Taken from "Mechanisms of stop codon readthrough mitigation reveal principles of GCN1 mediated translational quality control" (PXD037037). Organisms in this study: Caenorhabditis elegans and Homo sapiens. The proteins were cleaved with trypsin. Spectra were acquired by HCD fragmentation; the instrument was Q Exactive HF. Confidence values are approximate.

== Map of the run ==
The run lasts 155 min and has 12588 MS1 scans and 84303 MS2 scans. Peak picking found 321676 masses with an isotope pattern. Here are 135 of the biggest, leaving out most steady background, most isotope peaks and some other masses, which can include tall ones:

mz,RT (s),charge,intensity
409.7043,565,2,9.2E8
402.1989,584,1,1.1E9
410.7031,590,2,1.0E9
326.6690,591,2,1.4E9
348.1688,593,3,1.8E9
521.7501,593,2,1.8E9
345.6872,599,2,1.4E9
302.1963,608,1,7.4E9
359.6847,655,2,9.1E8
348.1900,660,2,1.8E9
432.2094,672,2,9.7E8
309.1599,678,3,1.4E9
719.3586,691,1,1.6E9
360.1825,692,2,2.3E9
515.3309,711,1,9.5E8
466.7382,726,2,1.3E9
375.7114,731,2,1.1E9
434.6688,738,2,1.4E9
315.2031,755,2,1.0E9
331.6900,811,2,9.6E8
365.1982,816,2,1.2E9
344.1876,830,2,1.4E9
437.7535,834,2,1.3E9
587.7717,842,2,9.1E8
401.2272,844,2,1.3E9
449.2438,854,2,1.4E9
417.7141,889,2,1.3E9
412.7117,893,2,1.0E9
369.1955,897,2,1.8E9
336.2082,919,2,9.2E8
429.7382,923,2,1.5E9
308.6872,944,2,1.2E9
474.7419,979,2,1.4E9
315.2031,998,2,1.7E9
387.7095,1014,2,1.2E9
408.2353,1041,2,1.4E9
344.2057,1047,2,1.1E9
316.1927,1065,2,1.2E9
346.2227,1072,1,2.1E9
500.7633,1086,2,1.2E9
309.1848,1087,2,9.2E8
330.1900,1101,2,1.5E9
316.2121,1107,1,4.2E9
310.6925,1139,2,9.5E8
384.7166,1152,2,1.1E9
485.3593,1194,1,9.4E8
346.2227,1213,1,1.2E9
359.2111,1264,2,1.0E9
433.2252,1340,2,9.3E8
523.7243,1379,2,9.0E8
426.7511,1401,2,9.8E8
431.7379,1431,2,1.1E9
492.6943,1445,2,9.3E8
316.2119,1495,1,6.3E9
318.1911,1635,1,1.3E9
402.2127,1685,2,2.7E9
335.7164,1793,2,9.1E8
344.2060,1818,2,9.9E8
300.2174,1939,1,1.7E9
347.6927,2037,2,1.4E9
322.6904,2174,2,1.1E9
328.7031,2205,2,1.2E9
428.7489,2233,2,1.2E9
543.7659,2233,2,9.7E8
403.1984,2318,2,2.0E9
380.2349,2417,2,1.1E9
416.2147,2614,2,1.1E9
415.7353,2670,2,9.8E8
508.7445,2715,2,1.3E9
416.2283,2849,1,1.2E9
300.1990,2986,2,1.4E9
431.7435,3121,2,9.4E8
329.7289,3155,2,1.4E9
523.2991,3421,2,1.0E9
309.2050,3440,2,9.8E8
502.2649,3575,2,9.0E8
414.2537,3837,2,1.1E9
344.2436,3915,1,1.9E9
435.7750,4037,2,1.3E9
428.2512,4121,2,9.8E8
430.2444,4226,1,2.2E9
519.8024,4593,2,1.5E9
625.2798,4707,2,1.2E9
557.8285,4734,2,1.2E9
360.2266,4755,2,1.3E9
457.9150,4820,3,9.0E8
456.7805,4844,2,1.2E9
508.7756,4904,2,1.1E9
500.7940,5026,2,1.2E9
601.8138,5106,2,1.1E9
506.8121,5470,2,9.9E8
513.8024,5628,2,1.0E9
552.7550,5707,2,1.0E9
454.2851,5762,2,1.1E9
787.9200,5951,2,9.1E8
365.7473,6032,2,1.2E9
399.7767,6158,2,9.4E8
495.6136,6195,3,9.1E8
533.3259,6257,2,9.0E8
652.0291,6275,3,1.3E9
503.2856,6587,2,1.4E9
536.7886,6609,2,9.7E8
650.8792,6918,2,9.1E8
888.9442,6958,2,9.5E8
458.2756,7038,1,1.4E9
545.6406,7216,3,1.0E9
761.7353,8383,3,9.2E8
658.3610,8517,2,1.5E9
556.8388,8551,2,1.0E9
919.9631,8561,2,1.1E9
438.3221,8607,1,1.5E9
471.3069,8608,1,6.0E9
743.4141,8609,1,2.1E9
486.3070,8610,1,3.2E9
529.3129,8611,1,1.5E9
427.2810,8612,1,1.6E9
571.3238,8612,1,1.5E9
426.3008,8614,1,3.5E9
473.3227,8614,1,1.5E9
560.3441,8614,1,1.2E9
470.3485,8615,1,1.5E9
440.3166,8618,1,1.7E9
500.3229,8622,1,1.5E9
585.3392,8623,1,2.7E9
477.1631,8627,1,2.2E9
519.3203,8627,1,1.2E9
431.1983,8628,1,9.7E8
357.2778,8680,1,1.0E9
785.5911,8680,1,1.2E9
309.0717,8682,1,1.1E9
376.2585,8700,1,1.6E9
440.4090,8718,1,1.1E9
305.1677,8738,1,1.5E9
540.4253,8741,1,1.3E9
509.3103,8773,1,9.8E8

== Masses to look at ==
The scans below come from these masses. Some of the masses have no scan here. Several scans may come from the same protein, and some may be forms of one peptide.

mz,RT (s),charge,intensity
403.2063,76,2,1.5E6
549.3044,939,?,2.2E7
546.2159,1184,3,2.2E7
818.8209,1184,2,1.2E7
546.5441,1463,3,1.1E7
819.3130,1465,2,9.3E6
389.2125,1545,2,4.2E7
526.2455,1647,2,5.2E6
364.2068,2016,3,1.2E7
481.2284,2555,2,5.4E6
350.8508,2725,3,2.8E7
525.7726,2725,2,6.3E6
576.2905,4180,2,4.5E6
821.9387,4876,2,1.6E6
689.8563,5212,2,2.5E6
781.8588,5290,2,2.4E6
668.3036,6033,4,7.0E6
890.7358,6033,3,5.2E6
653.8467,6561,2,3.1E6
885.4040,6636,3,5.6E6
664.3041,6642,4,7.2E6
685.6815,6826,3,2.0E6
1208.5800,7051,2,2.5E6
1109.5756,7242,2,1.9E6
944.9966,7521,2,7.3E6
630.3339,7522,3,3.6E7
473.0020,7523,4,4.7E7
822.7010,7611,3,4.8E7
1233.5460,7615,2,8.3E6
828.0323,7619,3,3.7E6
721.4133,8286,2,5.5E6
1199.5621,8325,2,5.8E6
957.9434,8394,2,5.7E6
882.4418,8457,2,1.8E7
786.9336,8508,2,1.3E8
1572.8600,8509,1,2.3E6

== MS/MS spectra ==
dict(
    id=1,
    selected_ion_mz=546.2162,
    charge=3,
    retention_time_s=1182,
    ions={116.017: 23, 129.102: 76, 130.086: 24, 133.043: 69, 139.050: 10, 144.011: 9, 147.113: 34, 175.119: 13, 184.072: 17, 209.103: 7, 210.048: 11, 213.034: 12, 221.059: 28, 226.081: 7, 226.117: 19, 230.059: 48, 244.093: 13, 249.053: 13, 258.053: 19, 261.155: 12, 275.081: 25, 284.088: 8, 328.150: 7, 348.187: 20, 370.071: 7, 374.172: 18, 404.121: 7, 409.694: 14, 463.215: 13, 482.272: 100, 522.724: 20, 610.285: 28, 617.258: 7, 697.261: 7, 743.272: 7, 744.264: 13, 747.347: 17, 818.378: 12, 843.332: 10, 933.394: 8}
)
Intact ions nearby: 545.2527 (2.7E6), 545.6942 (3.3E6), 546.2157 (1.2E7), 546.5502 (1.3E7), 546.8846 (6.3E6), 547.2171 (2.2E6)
Top hit: C(cam)NEGDQDAHFDSNK
Confidence: near certain
Source protein: Chitin-binding type-2 domain-containing protein (ule-1, O01780)
Peak labels:
147.113: y1
261.155: y2
348.187: y3
463.215: y4
610.285: y5
747.347: y6
374.172: y6++
818.378: y7
409.694: y7++
933.394: y8
617.258: y11++
275.081: b2
404.121: b3
129.102: y1-H2O
130.086: y1-NH3
522.724: y9-NH3++
258.053: b2-NH3
133.043: a1
209.103: int(AH)
226.081: int(NE-H2O)
244.093: int(NE)

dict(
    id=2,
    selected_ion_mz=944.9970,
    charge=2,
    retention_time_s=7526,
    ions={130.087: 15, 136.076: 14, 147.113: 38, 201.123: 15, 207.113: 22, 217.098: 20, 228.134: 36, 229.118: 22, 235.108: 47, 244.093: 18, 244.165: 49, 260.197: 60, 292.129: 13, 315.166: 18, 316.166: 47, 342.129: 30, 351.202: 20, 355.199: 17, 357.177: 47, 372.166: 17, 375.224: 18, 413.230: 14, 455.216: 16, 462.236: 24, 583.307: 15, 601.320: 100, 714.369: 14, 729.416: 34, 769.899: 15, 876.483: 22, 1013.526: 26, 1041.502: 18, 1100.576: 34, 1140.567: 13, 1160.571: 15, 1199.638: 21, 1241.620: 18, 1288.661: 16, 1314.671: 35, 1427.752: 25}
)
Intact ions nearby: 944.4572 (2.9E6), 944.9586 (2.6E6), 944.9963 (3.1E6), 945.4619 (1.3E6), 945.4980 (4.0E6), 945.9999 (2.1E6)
Top hit: FSVQLDVSHFKPEDLK
Confidence: near certain
Source protein: Heat shock protein Hsp-16.48/Hsp-16.49 (hsp-16.48, P02513)
Peak labels:
147.113: y1
260.197: y2
375.224: y3
601.320: y5
729.416: y6
876.483: y7
1100.576: y9
1199.638: y10
1314.671: y11
1427.752: y12
235.108: b2
462.236: b4
1160.571: b10
1288.661: b11
130.087: y1-NH3
583.307: y5-H2O
769.899: y13-NH3++
217.098: b2-H2O
316.166: b3-H2O
207.113: a2
201.123: int(LD-CO)
228.134: int(VQ)
229.118: int(LD)
315.166: int(SVQ)
342.129: int(PED)
355.199: int(KPE)
357.177: int(QLD)
372.166: int(SHF)
413.230: int(HFK)
455.216: int(PEDL)

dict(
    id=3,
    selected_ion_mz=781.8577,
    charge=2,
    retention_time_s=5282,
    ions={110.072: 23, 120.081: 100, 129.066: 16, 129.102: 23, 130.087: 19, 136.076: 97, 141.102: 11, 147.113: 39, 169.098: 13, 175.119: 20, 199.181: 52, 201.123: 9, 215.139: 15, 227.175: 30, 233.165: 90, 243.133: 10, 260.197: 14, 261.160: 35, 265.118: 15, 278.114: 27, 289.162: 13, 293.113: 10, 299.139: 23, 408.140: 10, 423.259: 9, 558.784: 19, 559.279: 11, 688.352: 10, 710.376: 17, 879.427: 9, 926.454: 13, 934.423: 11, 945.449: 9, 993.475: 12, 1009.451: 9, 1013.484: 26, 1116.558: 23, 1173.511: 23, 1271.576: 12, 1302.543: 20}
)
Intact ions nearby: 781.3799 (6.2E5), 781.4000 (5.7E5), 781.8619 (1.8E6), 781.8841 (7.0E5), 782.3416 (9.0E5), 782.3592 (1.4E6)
Top hit: FLEC(cam)STDGTEYIK
Confidence: near certain
Source protein: Chitin-binding type-2 domain-containing protein (ule-1, O01780)
Peak labels:
147.113: y1
260.197: y2
423.259: y3
710.376: y6
926.454: y8
1013.484: y9
1173.511: y10
1302.543: y11
261.160: b2
129.102: y1-H2O
130.087: y1-NH3
233.165: a2
215.139: int(LE-CO)
243.133: int(LE)
120.081: immonium F
136.076: immonium Y
Further peaks fit a co-eluting peptide: YEDYNTFNIDGGR/2 at m/z 782.34, with y1 175.119, y3 289.162, b2 293.113, b3 408.140, y8 879.427, y9 993.475

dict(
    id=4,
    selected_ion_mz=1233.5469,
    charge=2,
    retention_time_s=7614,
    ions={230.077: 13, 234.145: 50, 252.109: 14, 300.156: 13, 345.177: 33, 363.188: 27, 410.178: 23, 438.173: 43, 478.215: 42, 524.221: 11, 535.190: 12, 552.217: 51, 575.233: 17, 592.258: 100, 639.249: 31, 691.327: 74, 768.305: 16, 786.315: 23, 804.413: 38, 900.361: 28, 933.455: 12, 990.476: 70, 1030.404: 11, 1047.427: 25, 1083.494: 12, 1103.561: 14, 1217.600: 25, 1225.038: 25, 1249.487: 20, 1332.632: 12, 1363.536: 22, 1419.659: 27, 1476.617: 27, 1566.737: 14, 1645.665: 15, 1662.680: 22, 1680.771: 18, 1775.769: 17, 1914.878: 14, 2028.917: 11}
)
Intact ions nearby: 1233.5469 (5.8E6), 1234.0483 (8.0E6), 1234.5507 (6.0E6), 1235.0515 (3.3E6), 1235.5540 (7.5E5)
Top hit: NADHNSFNFSDNIGEIVNDESK
Confidence: near certain
Source protein: Heat shock protein Hsp-16.48/Hsp-16.49 (hsp-16.48, P02513) (or a close relative)
Peak labels:
234.145: y2
363.188: y3
478.215: y4
592.258: y5
691.327: y6
804.413: y7
933.455: y8
990.476: y9
1103.561: y10
1217.600: y11
1332.632: y12
1419.659: y13
1566.737: y14
1680.771: y15
1914.878: y17
2028.917: y18
1083.494: y19++
438.173: b4
552.217: b5
639.249: b6
786.315: b7
900.361: b8
1047.427: b9
1249.487: b11
1363.536: b12
1476.617: b13
1662.680: b15
1775.769: b16
345.177: y3-H2O
575.233: y5-NH3
535.190: b5-NH3
768.305: b7-H2O
1030.404: b9-NH3
1645.665: b15-NH3
410.178: a4
524.221: a5
1225.038: precursor-NH3++
230.077: int(DN)
252.109: int(HN)
300.156: int(IGE)

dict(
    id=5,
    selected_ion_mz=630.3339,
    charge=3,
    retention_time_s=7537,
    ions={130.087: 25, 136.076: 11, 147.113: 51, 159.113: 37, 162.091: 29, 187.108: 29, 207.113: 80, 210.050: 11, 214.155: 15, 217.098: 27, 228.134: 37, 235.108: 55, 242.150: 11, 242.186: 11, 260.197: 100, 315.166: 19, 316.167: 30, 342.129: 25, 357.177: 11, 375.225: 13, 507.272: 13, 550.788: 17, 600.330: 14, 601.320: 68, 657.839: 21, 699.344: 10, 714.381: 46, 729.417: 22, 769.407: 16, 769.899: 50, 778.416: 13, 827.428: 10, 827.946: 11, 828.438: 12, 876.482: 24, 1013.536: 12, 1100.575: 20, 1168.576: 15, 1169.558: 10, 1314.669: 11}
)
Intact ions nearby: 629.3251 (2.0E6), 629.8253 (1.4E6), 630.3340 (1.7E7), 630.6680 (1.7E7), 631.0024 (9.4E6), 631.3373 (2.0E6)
Same neutral mass as scan 2, in a different charge state and at about the same time. Recurring here: scan 2's y1, y2, y3, y5, y6, y7, y9 and y11.
Top hit: FSVQLDVSHFKPEDLK
Confidence: near certain
Source protein: Heat shock protein Hsp-16.48/Hsp-16.49 (hsp-16.48, P02513)
Peak labels:
147.113: y1
260.197: y2
375.225: y3
601.320: y5
729.417: y6
876.482: y7
1013.536: y8
507.272: y8++
1100.575: y9
550.788: y9++
600.330: y10++
1314.669: y11
657.839: y11++
714.381: y12++
778.416: y13++
827.946: y14++
235.108: b2
130.087: y1-NH3
242.186: y2-H2O
769.407: y13-H2O++
769.899: y13-NH3++
217.098: b2-H2O
316.167: b3-H2O
207.113: a2
159.113: int(SV-CO)
187.108: int(SV)
214.155: int(QL-CO)
228.134: int(VQ)
242.150: int(QL)
315.166: int(SVQ)
342.129: int(PED)
357.177: int(QLD)

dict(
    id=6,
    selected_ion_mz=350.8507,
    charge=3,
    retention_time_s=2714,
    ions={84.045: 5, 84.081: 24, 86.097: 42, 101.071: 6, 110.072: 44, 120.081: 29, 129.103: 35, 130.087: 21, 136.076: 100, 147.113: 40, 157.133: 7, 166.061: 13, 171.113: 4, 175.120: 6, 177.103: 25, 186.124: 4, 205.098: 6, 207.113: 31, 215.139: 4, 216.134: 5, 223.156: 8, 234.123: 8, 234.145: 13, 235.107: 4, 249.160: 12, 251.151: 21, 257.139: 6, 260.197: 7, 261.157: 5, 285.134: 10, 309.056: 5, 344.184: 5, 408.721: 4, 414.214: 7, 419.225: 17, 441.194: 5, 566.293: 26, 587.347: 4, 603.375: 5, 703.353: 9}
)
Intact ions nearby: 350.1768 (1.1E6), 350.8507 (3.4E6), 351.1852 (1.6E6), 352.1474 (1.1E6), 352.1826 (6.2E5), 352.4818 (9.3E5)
Top hit: AYLHFGQSK
Confidence: near certain
Source protein: Ig-like domain-containing protein (zig-11, Q9BPN5)
Peak labels:
147.113: y1
234.145: y2
419.225: y4
566.293: y5
703.353: y6
408.721: y7++
235.107: b2
129.103: y1-H2O
130.087: y1-NH3
216.134: y2-H2O
234.123: b4-H2O++
207.113: a2
177.103: int(FG-CO)
205.098: int(FG)
223.156: int(LH-CO)
251.151: int(LH)
257.139: int(HF-CO)
285.134: int(HF)
414.214: int(YLH)
84.045: immonium Q-NH3
84.081: immonium K-NH3
86.097: immonium L/I
101.071: immonium Q
110.072: immonium H
120.081: immonium F
136.076: immonium Y

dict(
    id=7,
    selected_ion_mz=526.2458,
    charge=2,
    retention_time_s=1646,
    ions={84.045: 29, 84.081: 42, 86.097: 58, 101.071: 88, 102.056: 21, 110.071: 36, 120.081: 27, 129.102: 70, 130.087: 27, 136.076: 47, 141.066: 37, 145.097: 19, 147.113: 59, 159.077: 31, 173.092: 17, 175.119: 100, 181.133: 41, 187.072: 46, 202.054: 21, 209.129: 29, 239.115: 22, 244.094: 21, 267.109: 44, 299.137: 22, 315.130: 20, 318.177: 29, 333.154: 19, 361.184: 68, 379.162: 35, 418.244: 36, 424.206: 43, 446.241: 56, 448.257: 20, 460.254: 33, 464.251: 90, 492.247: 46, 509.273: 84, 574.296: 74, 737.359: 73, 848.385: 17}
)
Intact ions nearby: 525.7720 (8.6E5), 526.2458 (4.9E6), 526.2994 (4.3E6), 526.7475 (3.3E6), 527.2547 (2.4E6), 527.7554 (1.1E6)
Top hit: ADQYNVADR
Confidence: near certain
Source protein: Ig-like domain-containing protein (zig-11, Q9BPN5)
Peak labels:
175.119: y1
361.184: y3
460.254: y4
574.296: y5
737.359: y6
187.072: b2
315.130: b3
848.385: y7-NH3
424.206: y7-H2O++
159.077: a2
84.045: immonium Q-NH3
101.071: immonium Q
136.076: immonium Y

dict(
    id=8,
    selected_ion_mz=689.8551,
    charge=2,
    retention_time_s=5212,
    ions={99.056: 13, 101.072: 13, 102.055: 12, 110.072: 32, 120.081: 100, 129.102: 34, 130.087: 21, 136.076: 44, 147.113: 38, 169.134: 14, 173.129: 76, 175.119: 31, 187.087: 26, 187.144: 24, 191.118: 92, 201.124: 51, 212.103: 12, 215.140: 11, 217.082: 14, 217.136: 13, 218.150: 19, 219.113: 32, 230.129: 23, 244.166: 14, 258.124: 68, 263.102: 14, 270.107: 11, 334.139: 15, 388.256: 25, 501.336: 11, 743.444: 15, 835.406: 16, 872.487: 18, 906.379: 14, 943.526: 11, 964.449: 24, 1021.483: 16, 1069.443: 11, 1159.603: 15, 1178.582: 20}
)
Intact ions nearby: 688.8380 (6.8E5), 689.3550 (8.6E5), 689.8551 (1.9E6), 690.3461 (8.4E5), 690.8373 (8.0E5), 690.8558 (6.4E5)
Top hit: TVTLENGENFVR
Confidence: very likely
Source protein: Nucleoside-diphosphatase mig-23 (mig-23, Q21815)
Peak labels:
175.119: y1
835.406: y7
964.449: y8
1178.582: y10
201.124: b2
173.129: a2
102.055: immonium E
120.081: immonium F

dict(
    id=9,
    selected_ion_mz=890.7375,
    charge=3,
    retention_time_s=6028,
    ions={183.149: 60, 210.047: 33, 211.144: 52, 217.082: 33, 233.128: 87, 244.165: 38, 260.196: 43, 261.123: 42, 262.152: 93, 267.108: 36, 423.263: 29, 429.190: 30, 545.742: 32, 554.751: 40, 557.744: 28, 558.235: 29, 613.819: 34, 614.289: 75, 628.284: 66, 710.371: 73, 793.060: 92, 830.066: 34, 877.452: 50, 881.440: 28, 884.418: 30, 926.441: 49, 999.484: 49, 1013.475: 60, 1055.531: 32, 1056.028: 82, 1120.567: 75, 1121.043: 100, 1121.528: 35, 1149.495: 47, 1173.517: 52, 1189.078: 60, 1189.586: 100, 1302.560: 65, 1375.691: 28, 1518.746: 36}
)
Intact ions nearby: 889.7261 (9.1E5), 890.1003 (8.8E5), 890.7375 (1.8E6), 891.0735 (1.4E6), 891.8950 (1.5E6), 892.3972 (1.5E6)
Relative to scan 3, this peptide measures about 1107.49 Da heavier. The peaks in common include that scan's y2, y3, y6, y8, y9, y10 and y11.
Top hit: IPYPHDHTM(ox)FLEC(cam)STDGTEYIK
Confidence: very likely
Source protein: Chitin-binding type-2 domain-containing protein (ule-1, O01780)
Peak labels:
260.196: y2
423.263: y3
710.371: y6
926.441: y8
1013.475: y9
1173.517: y10
1302.560: y11
211.144: b2
554.751: b9++
628.284: b10++
545.742: b9-H2O++
183.149: a2

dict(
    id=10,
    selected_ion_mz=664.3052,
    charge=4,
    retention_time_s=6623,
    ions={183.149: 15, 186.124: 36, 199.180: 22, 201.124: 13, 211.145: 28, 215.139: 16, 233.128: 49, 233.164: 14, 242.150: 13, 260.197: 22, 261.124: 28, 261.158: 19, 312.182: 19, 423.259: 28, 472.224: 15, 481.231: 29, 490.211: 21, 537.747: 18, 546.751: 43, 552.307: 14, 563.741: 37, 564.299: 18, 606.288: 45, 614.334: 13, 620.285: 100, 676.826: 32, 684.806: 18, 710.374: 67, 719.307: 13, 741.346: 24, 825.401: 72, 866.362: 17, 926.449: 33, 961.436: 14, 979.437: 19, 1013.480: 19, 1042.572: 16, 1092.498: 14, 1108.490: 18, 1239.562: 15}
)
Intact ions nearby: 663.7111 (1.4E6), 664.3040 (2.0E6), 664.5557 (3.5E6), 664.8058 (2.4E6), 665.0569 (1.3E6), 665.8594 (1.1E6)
Compared with scan 9, this peptide measures about 16.00 Da lighter. Recurring here: scan 9's b2, y2, y3, y6, y8 and y9. Shifted by that mass, divided by the ion's charge: that scan's b9++ to 546.751, b10++ to 620.285.
Top hit: IPYPHDHTMFLEC(cam)STDGTEYIK
Confidence: near certain
Source protein: Chitin-binding type-2 domain-containing protein (ule-1, O01780)
Peak labels:
260.197: y2
423.259: y3
552.307: y4
710.374: y6
825.401: y7
926.449: y8
1013.480: y9
211.145: b2
481.231: b8++
1092.498: b9
546.751: b9++
1239.562: b10
620.285: b10++
676.826: b11++
741.346: b12++
472.224: b8-H2O++
537.747: b9-H2O++
183.149: a2
233.128: int(PY-CO)
233.164: int(FL-CO)
261.124: int(PY)
261.158: int(FL)

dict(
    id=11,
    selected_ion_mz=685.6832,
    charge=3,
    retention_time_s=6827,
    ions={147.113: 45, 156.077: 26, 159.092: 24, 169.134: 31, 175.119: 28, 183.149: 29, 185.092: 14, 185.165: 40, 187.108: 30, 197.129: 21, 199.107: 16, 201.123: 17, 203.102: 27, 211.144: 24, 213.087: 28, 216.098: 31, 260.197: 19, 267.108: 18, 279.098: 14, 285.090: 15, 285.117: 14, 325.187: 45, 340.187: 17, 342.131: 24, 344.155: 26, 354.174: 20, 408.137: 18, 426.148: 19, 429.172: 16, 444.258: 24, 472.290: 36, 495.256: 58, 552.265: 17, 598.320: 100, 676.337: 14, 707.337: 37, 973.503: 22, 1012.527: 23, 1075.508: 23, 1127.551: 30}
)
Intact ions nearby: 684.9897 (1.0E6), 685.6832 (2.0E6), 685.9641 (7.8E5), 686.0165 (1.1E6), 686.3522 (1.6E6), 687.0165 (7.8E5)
Top hit: TNQFPVQIDGPEQHFAVK
Confidence: likely
Source protein: Ig-like domain-containing protein (zig-11, Q9BPN5), if the peptide is right
Peak labels:
147.113: y1
1012.527: y9
1127.551: y10
216.098: b2
344.155: b3
676.337: y12-NH3++

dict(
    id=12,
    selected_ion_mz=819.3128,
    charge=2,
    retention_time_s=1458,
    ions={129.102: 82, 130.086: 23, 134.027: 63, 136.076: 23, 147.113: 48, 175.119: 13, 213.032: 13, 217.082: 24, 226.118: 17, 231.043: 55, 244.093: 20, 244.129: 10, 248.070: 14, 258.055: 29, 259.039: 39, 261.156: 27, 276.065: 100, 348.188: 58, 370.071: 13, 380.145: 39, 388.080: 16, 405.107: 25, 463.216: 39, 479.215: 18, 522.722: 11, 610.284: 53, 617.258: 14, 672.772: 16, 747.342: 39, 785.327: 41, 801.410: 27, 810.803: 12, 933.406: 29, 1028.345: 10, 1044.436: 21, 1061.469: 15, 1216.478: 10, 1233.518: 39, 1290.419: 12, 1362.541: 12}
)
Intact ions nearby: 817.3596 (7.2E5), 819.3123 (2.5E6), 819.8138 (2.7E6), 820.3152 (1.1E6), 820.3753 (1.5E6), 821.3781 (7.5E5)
Against scan 1, the neutral mass is about 0.98 Da heavier. The peaks in common include that scan's y1, y2, y3, y4, y5, y6, y8 and y11++. Moved by the same mass: scan 1's b2 to 276.065, b3 to 405.107.
Top hit: C(cam)N(deam)EGDQDAHFDSNK
Confidence: near certain
Source protein: Chitin-binding type-2 domain-containing protein (ule-1, O01780)
Peak labels:
147.113: y1
261.156: y2
348.188: y3
463.216: y4
610.284: y5
747.342: y6
933.406: y8
1061.469: y9
1233.518: y11
617.258: y11++
276.065: b2
405.107: b3
1028.345: b9
129.102: y1-H2O
130.086: y1-NH3
244.129: y2-NH3
1044.436: y9-NH3
522.722: y9-NH3++
1216.478: y11-NH3
672.772: y12-H2O++
258.055: b2-H2O
259.039: b2-NH3
388.080: b3-NH3
248.070: a2
810.803: precursor-NH3++
244.093: int(DQ)

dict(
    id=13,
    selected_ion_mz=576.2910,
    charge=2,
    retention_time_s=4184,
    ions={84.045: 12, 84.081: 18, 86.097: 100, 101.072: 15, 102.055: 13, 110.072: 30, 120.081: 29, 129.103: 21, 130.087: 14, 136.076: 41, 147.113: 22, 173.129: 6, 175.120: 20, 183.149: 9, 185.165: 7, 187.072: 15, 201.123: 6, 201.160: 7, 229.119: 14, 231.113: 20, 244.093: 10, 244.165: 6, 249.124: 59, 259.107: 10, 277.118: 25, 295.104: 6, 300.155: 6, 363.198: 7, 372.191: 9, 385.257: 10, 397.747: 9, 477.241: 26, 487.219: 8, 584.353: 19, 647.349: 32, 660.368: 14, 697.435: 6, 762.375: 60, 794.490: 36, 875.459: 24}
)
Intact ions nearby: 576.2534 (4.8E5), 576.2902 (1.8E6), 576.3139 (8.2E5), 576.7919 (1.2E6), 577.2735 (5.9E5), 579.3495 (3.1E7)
Top hit: EFIDAVNSTR
Confidence: near certain
Source protein: Protein containing ALS2cr12 (ALS2CR12) signature (pals-28, Q17468)
Peak labels:
175.120: y1
363.198: y3
477.241: y4
647.349: y6
762.375: y7
875.459: y8
277.118: b2
259.107: b2-H2O
372.191: b3-H2O
487.219: b4-H2O
102.055: a1
249.124: a2
187.072: int(DA)
201.123: int(ID-CO)
229.119: int(ID)
300.155: int(IDA)
84.045: immonium E-H2O
86.097: immonium L/I
120.081: immonium F

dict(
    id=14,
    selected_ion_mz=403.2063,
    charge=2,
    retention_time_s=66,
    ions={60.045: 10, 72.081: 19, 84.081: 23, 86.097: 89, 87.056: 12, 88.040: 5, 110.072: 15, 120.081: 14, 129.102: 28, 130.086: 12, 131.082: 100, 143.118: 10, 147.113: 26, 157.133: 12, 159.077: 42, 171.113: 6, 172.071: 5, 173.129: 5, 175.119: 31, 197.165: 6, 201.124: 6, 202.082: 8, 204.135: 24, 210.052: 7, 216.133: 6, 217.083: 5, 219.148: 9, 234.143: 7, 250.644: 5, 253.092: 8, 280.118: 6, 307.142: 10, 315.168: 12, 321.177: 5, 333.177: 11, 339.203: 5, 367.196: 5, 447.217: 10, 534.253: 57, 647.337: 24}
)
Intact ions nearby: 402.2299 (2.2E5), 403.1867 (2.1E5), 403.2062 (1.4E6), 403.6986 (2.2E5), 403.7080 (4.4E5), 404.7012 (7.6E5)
Top hit: SAISNEGK
Confidence: near certain
Source protein: Heat shock protein Hsp-16.48/Hsp-16.49 (hsp-16.48, P02513) (or a close relative)
Peak labels:
147.113: y1
204.135: y2
333.177: y3
447.217: y4
534.253: y5
647.337: y6
159.077: b2
129.102: y1-H2O
130.086: y1-NH3
315.168: y3-H2O
60.045: a1
131.082: a2
173.129: int(IS-CO)
201.124: int(IS)
202.082: int(SN)
84.081: immonium K-NH3
86.097: immonium L/I
87.056: immonium N

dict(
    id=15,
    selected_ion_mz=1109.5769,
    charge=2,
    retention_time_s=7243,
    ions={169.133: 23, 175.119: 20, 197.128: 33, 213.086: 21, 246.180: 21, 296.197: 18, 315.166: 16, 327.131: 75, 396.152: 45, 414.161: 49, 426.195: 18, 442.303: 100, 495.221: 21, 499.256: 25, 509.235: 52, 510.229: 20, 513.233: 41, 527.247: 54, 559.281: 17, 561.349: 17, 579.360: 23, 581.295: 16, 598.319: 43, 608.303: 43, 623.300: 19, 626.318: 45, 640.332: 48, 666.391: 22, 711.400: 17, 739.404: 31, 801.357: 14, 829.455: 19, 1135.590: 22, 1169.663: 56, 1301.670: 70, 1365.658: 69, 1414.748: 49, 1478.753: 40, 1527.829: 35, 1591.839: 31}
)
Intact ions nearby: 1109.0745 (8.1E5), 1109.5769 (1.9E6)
Top hit: VPDNSIIIGNM(ox)FAYSHPVVK selected as M+1
Confidence: near certain
Source protein: Ig-like domain-containing protein (zig-11, Q9BPN5)
Peak labels:
246.180: y2
442.303: y4
579.360: y5
666.391: y6
829.455: y7
1365.658: y12
1478.753: y13
1591.839: y14
197.128: b2
426.195: b4
513.233: b5
626.318: b6
739.404: b7
1301.670: y12-CH4SO
1414.748: y13-CH4SO
1527.829: y14-CH4SO
495.221: b5-H2O
608.303: b6-H2O
169.133: a2
598.319: a6
711.400: a7
213.086: int(PD)
296.197: int(PVV)
315.166: int(NSI)
327.131: int(PDN)
414.161: int(PDNS)
527.247: int(PDNSI)
640.332: int(PDNSII)

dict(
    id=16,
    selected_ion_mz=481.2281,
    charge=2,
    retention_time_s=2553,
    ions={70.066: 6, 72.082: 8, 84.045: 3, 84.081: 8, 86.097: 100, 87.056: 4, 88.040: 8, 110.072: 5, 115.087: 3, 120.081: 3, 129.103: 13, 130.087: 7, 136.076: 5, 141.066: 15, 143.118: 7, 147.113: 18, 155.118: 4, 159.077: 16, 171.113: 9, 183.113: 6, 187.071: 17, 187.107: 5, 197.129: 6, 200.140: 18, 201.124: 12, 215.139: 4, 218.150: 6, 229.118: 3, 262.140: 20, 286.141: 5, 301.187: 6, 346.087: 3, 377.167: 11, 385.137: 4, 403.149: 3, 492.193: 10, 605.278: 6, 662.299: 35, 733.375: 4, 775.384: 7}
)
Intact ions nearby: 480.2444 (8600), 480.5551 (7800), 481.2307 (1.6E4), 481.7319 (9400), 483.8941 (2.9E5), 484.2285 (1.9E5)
Top hit: ADIGLDDDK
Confidence: near certain
Source protein: Ig-like domain-containing protein (zig-11, Q9BPN5)
Peak labels:
147.113: y1
262.140: y2
377.167: y3
492.193: y4
605.278: y5
662.299: y6
775.384: y7
187.071: b2
129.103: y1-H2O
130.087: y1-NH3
159.077: a2
143.118: int(IG-CO)
171.113: int(IG)
201.124: int(DI-CO)
229.118: int(DI)
286.141: int(DIG)
346.087: int(DDD)
84.081: immonium K-NH3
86.097: immonium L/I
88.040: immonium D

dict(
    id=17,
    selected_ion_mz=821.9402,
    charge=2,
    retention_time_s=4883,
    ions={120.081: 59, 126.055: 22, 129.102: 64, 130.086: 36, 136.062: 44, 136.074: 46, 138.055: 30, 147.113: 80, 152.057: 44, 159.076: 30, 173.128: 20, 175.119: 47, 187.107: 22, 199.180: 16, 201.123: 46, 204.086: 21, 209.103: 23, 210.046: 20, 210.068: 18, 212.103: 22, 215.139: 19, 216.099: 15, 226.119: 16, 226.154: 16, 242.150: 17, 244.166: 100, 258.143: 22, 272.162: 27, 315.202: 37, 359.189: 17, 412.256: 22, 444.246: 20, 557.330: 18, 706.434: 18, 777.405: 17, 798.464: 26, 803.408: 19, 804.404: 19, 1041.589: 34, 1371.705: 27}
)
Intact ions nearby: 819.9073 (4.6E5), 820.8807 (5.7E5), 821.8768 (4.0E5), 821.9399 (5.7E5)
Compared with scan 14, the neutral mass is about 837.47 Da heavier. Recurring here: that scan's b2 and y1. Moved by the same mass: that scan's y2 to 1041.589 (y9 here), y5 to 1371.705 (y12 here).
Top hit: SAISNEGK(cm)LQIEAPK
Confidence: likely
Source protein: Heat shock protein Hsp-16.48/Hsp-16.49 (hsp-16.48, P02513) (or a close relative), if the peptide is right
Peak labels:
147.113: y1
244.166: y2
315.202: y3
444.246: y4
557.330: y5
798.464: y7
1041.589: y9
1371.705: y12
159.076: b2
272.162: b3
359.189: b4
129.102: y1-H2O
130.086: y1-NH3
226.154: y2-H2O

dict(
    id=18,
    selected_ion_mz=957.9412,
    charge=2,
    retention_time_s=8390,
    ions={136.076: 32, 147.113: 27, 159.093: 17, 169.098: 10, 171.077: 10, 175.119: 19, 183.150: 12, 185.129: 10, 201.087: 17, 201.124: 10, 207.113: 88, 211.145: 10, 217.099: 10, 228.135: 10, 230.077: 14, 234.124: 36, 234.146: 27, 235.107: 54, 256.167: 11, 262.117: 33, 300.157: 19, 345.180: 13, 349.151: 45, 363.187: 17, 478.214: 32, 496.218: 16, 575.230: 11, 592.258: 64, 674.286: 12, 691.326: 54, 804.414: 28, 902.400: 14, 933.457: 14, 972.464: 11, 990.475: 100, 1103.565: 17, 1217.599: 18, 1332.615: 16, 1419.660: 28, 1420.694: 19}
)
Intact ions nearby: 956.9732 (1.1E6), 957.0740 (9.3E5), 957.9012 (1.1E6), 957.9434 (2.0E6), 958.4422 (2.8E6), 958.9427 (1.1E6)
Against scan 4, this peptide measures about 551.21 Da lighter. The peaks in common include scan 4's y6, y7, y8, y9, y10, y11, y12 and y13. Shifted by that mass: scan 4's b7 to 235.107 (b2 here), b8 to 349.151 (b3 here), b9 to 496.218 (b4 here).
Top hit: SFNFSDNIGEIVNDESK
Confidence: near certain
Source protein: Heat shock protein Hsp-16.48/Hsp-16.49 (hsp-16.48, P02513) (or a close relative)
Peak labels:
147.113: y1
234.146: y2
363.187: y3
478.214: y4
592.258: y5
691.326: y6
804.414: y7
933.457: y8
990.475: y9
1103.565: y10
1217.599: y11
1332.615: y12
1419.660: y13
235.107: b2
349.151: b3
496.218: b4
345.180: y3-H2O
575.230: y5-NH3
972.464: y9-H2O
217.099: b2-H2O
207.113: a2
228.135: int(NI)
230.077: int(DN)
234.124: int(FN-CO)
262.117: int(FN)
300.157: int(IGE)

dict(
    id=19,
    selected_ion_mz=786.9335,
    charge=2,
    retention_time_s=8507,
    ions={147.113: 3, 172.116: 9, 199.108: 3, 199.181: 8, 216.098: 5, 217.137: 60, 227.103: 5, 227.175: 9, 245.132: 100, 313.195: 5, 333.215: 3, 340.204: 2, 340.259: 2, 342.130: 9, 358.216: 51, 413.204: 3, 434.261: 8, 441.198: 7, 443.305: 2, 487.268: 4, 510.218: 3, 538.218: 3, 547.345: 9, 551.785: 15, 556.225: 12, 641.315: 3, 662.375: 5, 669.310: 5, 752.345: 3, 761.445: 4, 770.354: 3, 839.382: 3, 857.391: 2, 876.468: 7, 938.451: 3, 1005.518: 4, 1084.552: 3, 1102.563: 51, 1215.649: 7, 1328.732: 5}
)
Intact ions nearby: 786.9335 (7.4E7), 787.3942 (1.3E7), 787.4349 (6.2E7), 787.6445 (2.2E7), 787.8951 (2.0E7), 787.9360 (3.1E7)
Top hit: MILLPEDVDLTSVK
Confidence: near certain
Source protein: Heat shock protein Hsp-16.48/Hsp-16.49 (hsp-16.48, P02513)
Peak labels:
147.113: y1
333.215: y3
434.261: y4
547.345: y5
662.375: y6
761.445: y7
876.468: y8
1005.518: y9
1102.563: y10
551.785: y10++
1215.649: y11
1328.732: y12
245.132: b2
358.216: b3
1084.552: y10-H2O
340.204: b3-H2O
217.137: a2
199.108: int(PE-CO)
199.181: int(IL-CO)
227.103: int(PE)
227.175: int(IL)
340.259: int(ILL)
342.130: int(PED)
441.198: int(PEDV)
556.225: int(PEDVD)
669.310: int(PEDVDL)

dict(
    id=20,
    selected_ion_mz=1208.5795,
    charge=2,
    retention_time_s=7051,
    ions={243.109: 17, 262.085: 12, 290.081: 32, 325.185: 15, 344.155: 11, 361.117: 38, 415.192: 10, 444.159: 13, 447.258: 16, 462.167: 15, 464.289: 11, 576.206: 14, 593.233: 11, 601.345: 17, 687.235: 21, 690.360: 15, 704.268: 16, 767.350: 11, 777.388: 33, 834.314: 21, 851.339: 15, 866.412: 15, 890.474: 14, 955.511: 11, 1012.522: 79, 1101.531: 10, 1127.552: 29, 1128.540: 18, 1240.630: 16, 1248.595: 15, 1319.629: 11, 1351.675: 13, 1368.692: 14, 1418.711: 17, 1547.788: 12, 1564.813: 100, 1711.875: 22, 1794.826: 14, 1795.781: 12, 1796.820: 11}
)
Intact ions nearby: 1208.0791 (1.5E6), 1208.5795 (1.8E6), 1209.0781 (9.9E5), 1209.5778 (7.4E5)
Top hit: C(cam)EATNQFPVQIDGPEQHFAVK selected as M+1
Confidence: near certain
Source protein: Ig-like domain-containing protein (zig-11, Q9BPN5)
Peak labels:
464.289: y4
601.345: y5
955.511: y8
1012.522: y9
1127.552: y10
1240.630: y11
1368.692: y12
1564.813: y14
1711.875: y15
290.081: b2
361.117: b3
462.167: b4
576.206: b5
704.268: b6
851.339: b7
447.258: y4-NH3
1351.675: y12-NH3
1547.788: y14-NH3
444.159: b4-H2O
687.235: b6-NH3
834.314: b7-NH3
262.085: a2
243.109: int(NQ)
325.185: int(PVQ)
344.155: int(TNQ)
415.192: int(ATNQ)

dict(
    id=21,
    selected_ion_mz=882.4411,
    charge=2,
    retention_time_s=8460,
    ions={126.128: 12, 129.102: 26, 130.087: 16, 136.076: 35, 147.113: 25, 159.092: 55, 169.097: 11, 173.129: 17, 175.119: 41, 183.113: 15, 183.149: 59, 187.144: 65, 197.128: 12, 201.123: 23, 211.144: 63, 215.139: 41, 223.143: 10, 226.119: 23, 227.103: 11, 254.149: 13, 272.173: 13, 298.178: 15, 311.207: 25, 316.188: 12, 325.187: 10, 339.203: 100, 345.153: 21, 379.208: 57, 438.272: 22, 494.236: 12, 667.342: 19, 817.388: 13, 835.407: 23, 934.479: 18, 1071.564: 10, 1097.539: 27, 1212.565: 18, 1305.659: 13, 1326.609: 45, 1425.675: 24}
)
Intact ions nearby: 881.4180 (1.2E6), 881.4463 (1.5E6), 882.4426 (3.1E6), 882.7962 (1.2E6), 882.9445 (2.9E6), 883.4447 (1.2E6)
Top hit: unidentified

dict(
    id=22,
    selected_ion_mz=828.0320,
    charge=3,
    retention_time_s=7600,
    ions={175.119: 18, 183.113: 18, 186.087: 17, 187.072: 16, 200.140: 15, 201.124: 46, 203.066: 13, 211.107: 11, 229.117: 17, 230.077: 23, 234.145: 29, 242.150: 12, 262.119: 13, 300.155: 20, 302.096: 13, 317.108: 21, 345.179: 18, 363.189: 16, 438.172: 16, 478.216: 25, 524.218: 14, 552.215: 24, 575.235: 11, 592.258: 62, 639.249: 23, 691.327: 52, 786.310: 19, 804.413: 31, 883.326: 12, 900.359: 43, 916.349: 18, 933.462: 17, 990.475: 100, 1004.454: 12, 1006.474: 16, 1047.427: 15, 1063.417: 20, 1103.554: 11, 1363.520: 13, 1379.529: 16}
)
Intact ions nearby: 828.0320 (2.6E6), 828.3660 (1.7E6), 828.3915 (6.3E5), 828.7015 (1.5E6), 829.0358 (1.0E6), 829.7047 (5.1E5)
Top hit: unknown

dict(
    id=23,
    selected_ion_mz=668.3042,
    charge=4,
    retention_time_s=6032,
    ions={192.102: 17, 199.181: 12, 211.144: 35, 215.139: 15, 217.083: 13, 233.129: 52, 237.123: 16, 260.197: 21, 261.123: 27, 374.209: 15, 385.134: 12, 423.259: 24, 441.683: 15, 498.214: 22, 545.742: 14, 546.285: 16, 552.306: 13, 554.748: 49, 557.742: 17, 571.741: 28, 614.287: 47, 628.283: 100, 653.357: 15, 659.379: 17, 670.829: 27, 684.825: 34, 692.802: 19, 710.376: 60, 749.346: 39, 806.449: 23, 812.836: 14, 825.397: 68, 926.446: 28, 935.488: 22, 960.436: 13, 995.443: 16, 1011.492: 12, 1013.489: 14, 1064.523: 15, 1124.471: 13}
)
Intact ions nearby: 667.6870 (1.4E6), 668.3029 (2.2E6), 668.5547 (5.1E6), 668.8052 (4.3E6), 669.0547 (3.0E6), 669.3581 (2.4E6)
Same neutral mass as scan 9, in a different charge state and at about the same time. Shared peaks include scan 9's b2, b9++, b10++, y2, y3, y6, y8 and y9.
Top hit: IPYPHDHTM(ox)FLEC(cam)STDGTEYIK
Confidence: near certain
Source protein: Chitin-binding type-2 domain-containing protein (ule-1, O01780)
Peak labels:
260.197: y2
423.259: y3
552.306: y4
653.357: y5
710.376: y6
825.397: y7
926.446: y8
1013.489: y9
211.144: b2
374.209: b3
554.748: b9++
628.283: b10++
684.825: b11++
749.346: b12++
1124.471: b19++
545.742: b9-H2O++
217.083: int(TD)
233.129: int(PY-CO)
261.123: int(PY)

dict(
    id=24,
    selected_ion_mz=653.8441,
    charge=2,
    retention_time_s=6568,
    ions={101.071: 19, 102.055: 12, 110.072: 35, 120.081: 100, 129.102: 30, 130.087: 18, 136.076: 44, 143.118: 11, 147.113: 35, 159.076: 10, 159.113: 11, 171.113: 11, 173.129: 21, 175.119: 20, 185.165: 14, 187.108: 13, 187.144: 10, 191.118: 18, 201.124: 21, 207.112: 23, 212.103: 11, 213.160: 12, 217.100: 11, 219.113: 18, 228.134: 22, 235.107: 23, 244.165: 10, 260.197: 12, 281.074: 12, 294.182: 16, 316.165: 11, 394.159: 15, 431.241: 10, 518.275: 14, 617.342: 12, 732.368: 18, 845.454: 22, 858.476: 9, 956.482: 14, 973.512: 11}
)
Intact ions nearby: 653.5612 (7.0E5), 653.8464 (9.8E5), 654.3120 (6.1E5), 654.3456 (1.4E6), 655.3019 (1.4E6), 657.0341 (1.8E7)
Against scan 2, this peptide measures about 582.31 Da lighter. Shared peaks include scan 2's b2 and y1. Shifted by that mass: scan 2's y7 to 294.182 (y2 here), y9 to 518.275 (y4 here), y10 to 617.342 (y5 here), y11 to 732.368 (y6 here), y12 to 845.454 (y7 here).
Top hit: FSVQLDVSHFK
Confidence: near certain
Source protein: Heat shock protein Hsp-16.48/Hsp-16.49 (hsp-16.48, P02513) (or a close relative)
Peak labels:
147.113: y1
294.182: y2
431.241: y3
518.275: y4
617.342: y5
732.368: y6
845.454: y7
973.512: y8
235.107: b2
129.102: y1-H2O
130.087: y1-NH3
956.482: y8-NH3
217.100: b2-H2O
316.165: b3-H2O
207.112: a2
159.113: int(SV-CO)
187.108: int(SV)
228.134: int(VQ)
101.071: immonium Q
110.072: immonium H
120.081: immonium F

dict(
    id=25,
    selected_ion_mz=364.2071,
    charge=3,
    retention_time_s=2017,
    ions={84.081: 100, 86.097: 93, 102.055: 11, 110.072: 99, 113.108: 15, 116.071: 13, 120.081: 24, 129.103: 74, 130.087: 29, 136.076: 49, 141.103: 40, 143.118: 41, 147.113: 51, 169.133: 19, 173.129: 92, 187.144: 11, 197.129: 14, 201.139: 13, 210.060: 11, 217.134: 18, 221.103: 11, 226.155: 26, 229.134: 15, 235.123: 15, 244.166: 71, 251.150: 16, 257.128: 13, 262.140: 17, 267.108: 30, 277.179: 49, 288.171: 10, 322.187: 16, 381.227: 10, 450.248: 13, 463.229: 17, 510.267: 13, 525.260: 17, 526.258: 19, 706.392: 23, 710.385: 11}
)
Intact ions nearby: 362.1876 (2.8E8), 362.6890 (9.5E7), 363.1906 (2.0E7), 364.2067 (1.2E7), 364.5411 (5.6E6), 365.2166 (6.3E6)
Top hit: no confident match

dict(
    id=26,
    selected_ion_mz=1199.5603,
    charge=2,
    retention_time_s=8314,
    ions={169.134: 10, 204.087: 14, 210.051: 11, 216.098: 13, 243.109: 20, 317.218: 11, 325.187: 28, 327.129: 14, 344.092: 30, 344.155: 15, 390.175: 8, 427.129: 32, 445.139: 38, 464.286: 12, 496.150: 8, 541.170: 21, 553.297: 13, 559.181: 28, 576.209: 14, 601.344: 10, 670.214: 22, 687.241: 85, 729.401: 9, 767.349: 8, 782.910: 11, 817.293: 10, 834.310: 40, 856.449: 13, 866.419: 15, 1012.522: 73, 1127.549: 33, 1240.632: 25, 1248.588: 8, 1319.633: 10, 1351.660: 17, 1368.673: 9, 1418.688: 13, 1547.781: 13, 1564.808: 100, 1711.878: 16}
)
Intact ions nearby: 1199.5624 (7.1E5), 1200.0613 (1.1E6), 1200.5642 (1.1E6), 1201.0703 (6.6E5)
Top hit: C(pyrocam)EATNQFPVQIDGPEQHFAVK
Confidence: likely
Source protein: Ig-like domain-containing protein (zig-11, Q9BPN5), if the peptide is right
Peak labels:
317.218: y3
464.286: y4
601.344: y5
729.401: y6
1012.522: y9
1127.549: y10
1240.632: y11
1564.808: y14
782.910: y14++
1711.878: y15
856.449: y15++
344.092: b3
445.139: b4
559.181: b5
687.241: b6
834.310: b7
1351.660: y12-NH3
1547.781: y14-NH3
427.129: b4-H2O
541.170: b5-H2O
670.214: b6-NH3
216.098: int(TN)
243.109: int(NQ)
325.187: int(PVQ)
344.155: int(TNQ)
390.175: int(NQF)
553.297: int(PVQID)

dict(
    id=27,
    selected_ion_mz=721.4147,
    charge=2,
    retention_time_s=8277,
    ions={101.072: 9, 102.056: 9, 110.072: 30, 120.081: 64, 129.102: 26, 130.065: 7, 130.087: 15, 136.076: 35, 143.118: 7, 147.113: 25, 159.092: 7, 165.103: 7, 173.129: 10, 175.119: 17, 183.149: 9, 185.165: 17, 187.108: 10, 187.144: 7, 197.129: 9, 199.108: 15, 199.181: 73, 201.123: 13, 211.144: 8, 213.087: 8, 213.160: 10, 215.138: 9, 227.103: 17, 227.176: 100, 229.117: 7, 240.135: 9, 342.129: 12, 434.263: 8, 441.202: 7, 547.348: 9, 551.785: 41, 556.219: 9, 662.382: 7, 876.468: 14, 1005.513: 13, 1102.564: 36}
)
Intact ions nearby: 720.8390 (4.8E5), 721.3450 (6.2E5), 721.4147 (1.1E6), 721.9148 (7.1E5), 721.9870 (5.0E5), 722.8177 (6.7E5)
Relative to scan 19, the neutral mass is about 131.04 Da lighter. Shared peaks include that scan's y1, y4, y5, y8, y9, y10 and y10++. Moved by the same mass: scan 19's b3 to 227.176 (b2 here).
Top hit: ILLPEDVDLTSVK
Confidence: near certain
Source protein: Heat shock protein Hsp-16.48/Hsp-16.49 (hsp-16.48, P02513)
Peak labels:
147.113: y1
434.263: y4
547.348: y5
876.468: y8
1005.513: y9
1102.564: y10
551.785: y10++
227.176: b2
129.102: y1-H2O
130.087: y1-NH3
199.181: a2
183.149: int(LP-CO)
187.108: int(SV)
187.144: int(LT-CO)
197.129: int(LT-H2O)
199.108: int(PE-CO)
201.123: int(DL-CO)
211.144: int(LP)
215.138: int(LT)
227.103: int(PE)
229.117: int(DL)
342.129: int(PED)
441.202: int(PEDV)
102.056: immonium E

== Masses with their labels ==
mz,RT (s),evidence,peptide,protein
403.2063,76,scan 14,SAISNEGK,hsp-16.48 (or a close relative)
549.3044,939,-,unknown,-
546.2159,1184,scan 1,C(cam)NEGDQDAHFDSNK,ule-1
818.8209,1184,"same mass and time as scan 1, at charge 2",C(cam)NEGDQDAHFDSNK,ule-1
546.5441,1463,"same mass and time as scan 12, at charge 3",C(cam)N(deam)EGDQDAHFDSNK,ule-1
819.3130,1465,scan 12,C(cam)N(deam)EGDQDAHFDSNK,ule-1
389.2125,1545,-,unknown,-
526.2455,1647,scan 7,ADQYNVADR,zig-11
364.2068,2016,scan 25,unknown,-
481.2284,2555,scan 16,ADIGLDDDK,zig-11
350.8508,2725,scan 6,AYLHFGQSK,zig-11
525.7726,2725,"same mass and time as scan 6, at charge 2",AYLHFGQSK,zig-11
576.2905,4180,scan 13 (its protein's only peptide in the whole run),EFIDAVNSTR,pals-28 (rests on one peptide)
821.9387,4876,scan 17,SAISNEGK(cm)LQIEAPK (uncertain),"hsp-16.48 (or a close relative), if the peptide is right"
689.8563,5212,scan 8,TVTLENGENFVR,mig-23
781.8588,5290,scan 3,FLEC(cam)STDGTEYIK,ule-1
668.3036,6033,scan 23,IPYPHDHTM(ox)FLEC(cam)STDGTEYIK,ule-1
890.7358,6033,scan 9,IPYPHDHTM(ox)FLEC(cam)STDGTEYIK,ule-1
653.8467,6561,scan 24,FSVQLDVSHFK,hsp-16.48 (or a close relative)
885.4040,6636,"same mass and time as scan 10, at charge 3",IPYPHDHTMFLEC(cam)STDGTEYIK,ule-1
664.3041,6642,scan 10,IPYPHDHTMFLEC(cam)STDGTEYIK,ule-1
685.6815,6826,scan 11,TNQFPVQIDGPEQHFAVK (uncertain),"zig-11, if the peptide is right"
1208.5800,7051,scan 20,C(cam)EATNQFPVQIDGPEQHFAVK selected as M+1,zig-11
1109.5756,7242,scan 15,VPDNSIIIGNM(ox)FAYSHPVVK selected as M+1,zig-11
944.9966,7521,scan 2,FSVQLDVSHFKPEDLK,hsp-16.48
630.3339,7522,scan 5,FSVQLDVSHFKPEDLK,hsp-16.48
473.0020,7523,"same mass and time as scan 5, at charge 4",FSVQLDVSHFKPEDLK,hsp-16.48
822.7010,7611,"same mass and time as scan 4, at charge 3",NADHNSFNFSDNIGEIVNDESK,hsp-16.48 (or a close relative)
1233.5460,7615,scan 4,NADHNSFNFSDNIGEIVNDESK,hsp-16.48 (or a close relative)
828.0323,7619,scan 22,unknown,-
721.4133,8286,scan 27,ILLPEDVDLTSVK,hsp-16.48
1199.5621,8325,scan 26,C(pyrocam)EATNQFPVQIDGPEQHFAVK (uncertain),"zig-11, if the peptide is right"
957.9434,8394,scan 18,SFNFSDNIGEIVNDESK,hsp-16.48 (or a close relative)
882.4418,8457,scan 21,unknown,-
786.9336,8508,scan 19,MILLPEDVDLTSVK,hsp-16.48
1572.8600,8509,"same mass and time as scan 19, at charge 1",MILLPEDVDLTSVK,hsp-16.48

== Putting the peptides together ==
- Scans 1, 3, 9, 10, 12 and 23: 3 peptides of Chitin-binding type-2 domain-containing protein (ule-1, O01780). These scans cover residues 21-34 and 94-115 of its 235 residues.
- Scans 2, 4, 5, 14, 18, 19, 24 and 27: 7 peptides of Heat shock protein Hsp-16.48/Hsp-16.49 (hsp-16.48, P02513). These scans cover residues 32-69 and 99-120 of its 143 residues. 4 of the peptides could also come from a close relative. Scan 17 may belong here too.
- Scans 6, 7, 15, 16 and 20: 5 peptides of Ig-like domain-containing protein (zig-11, Q9BPN5). These scans cover residues 89-106, 119-138, 219-239 and 281-289 of its 304 residues. Scans 11 and 26 may belong here too.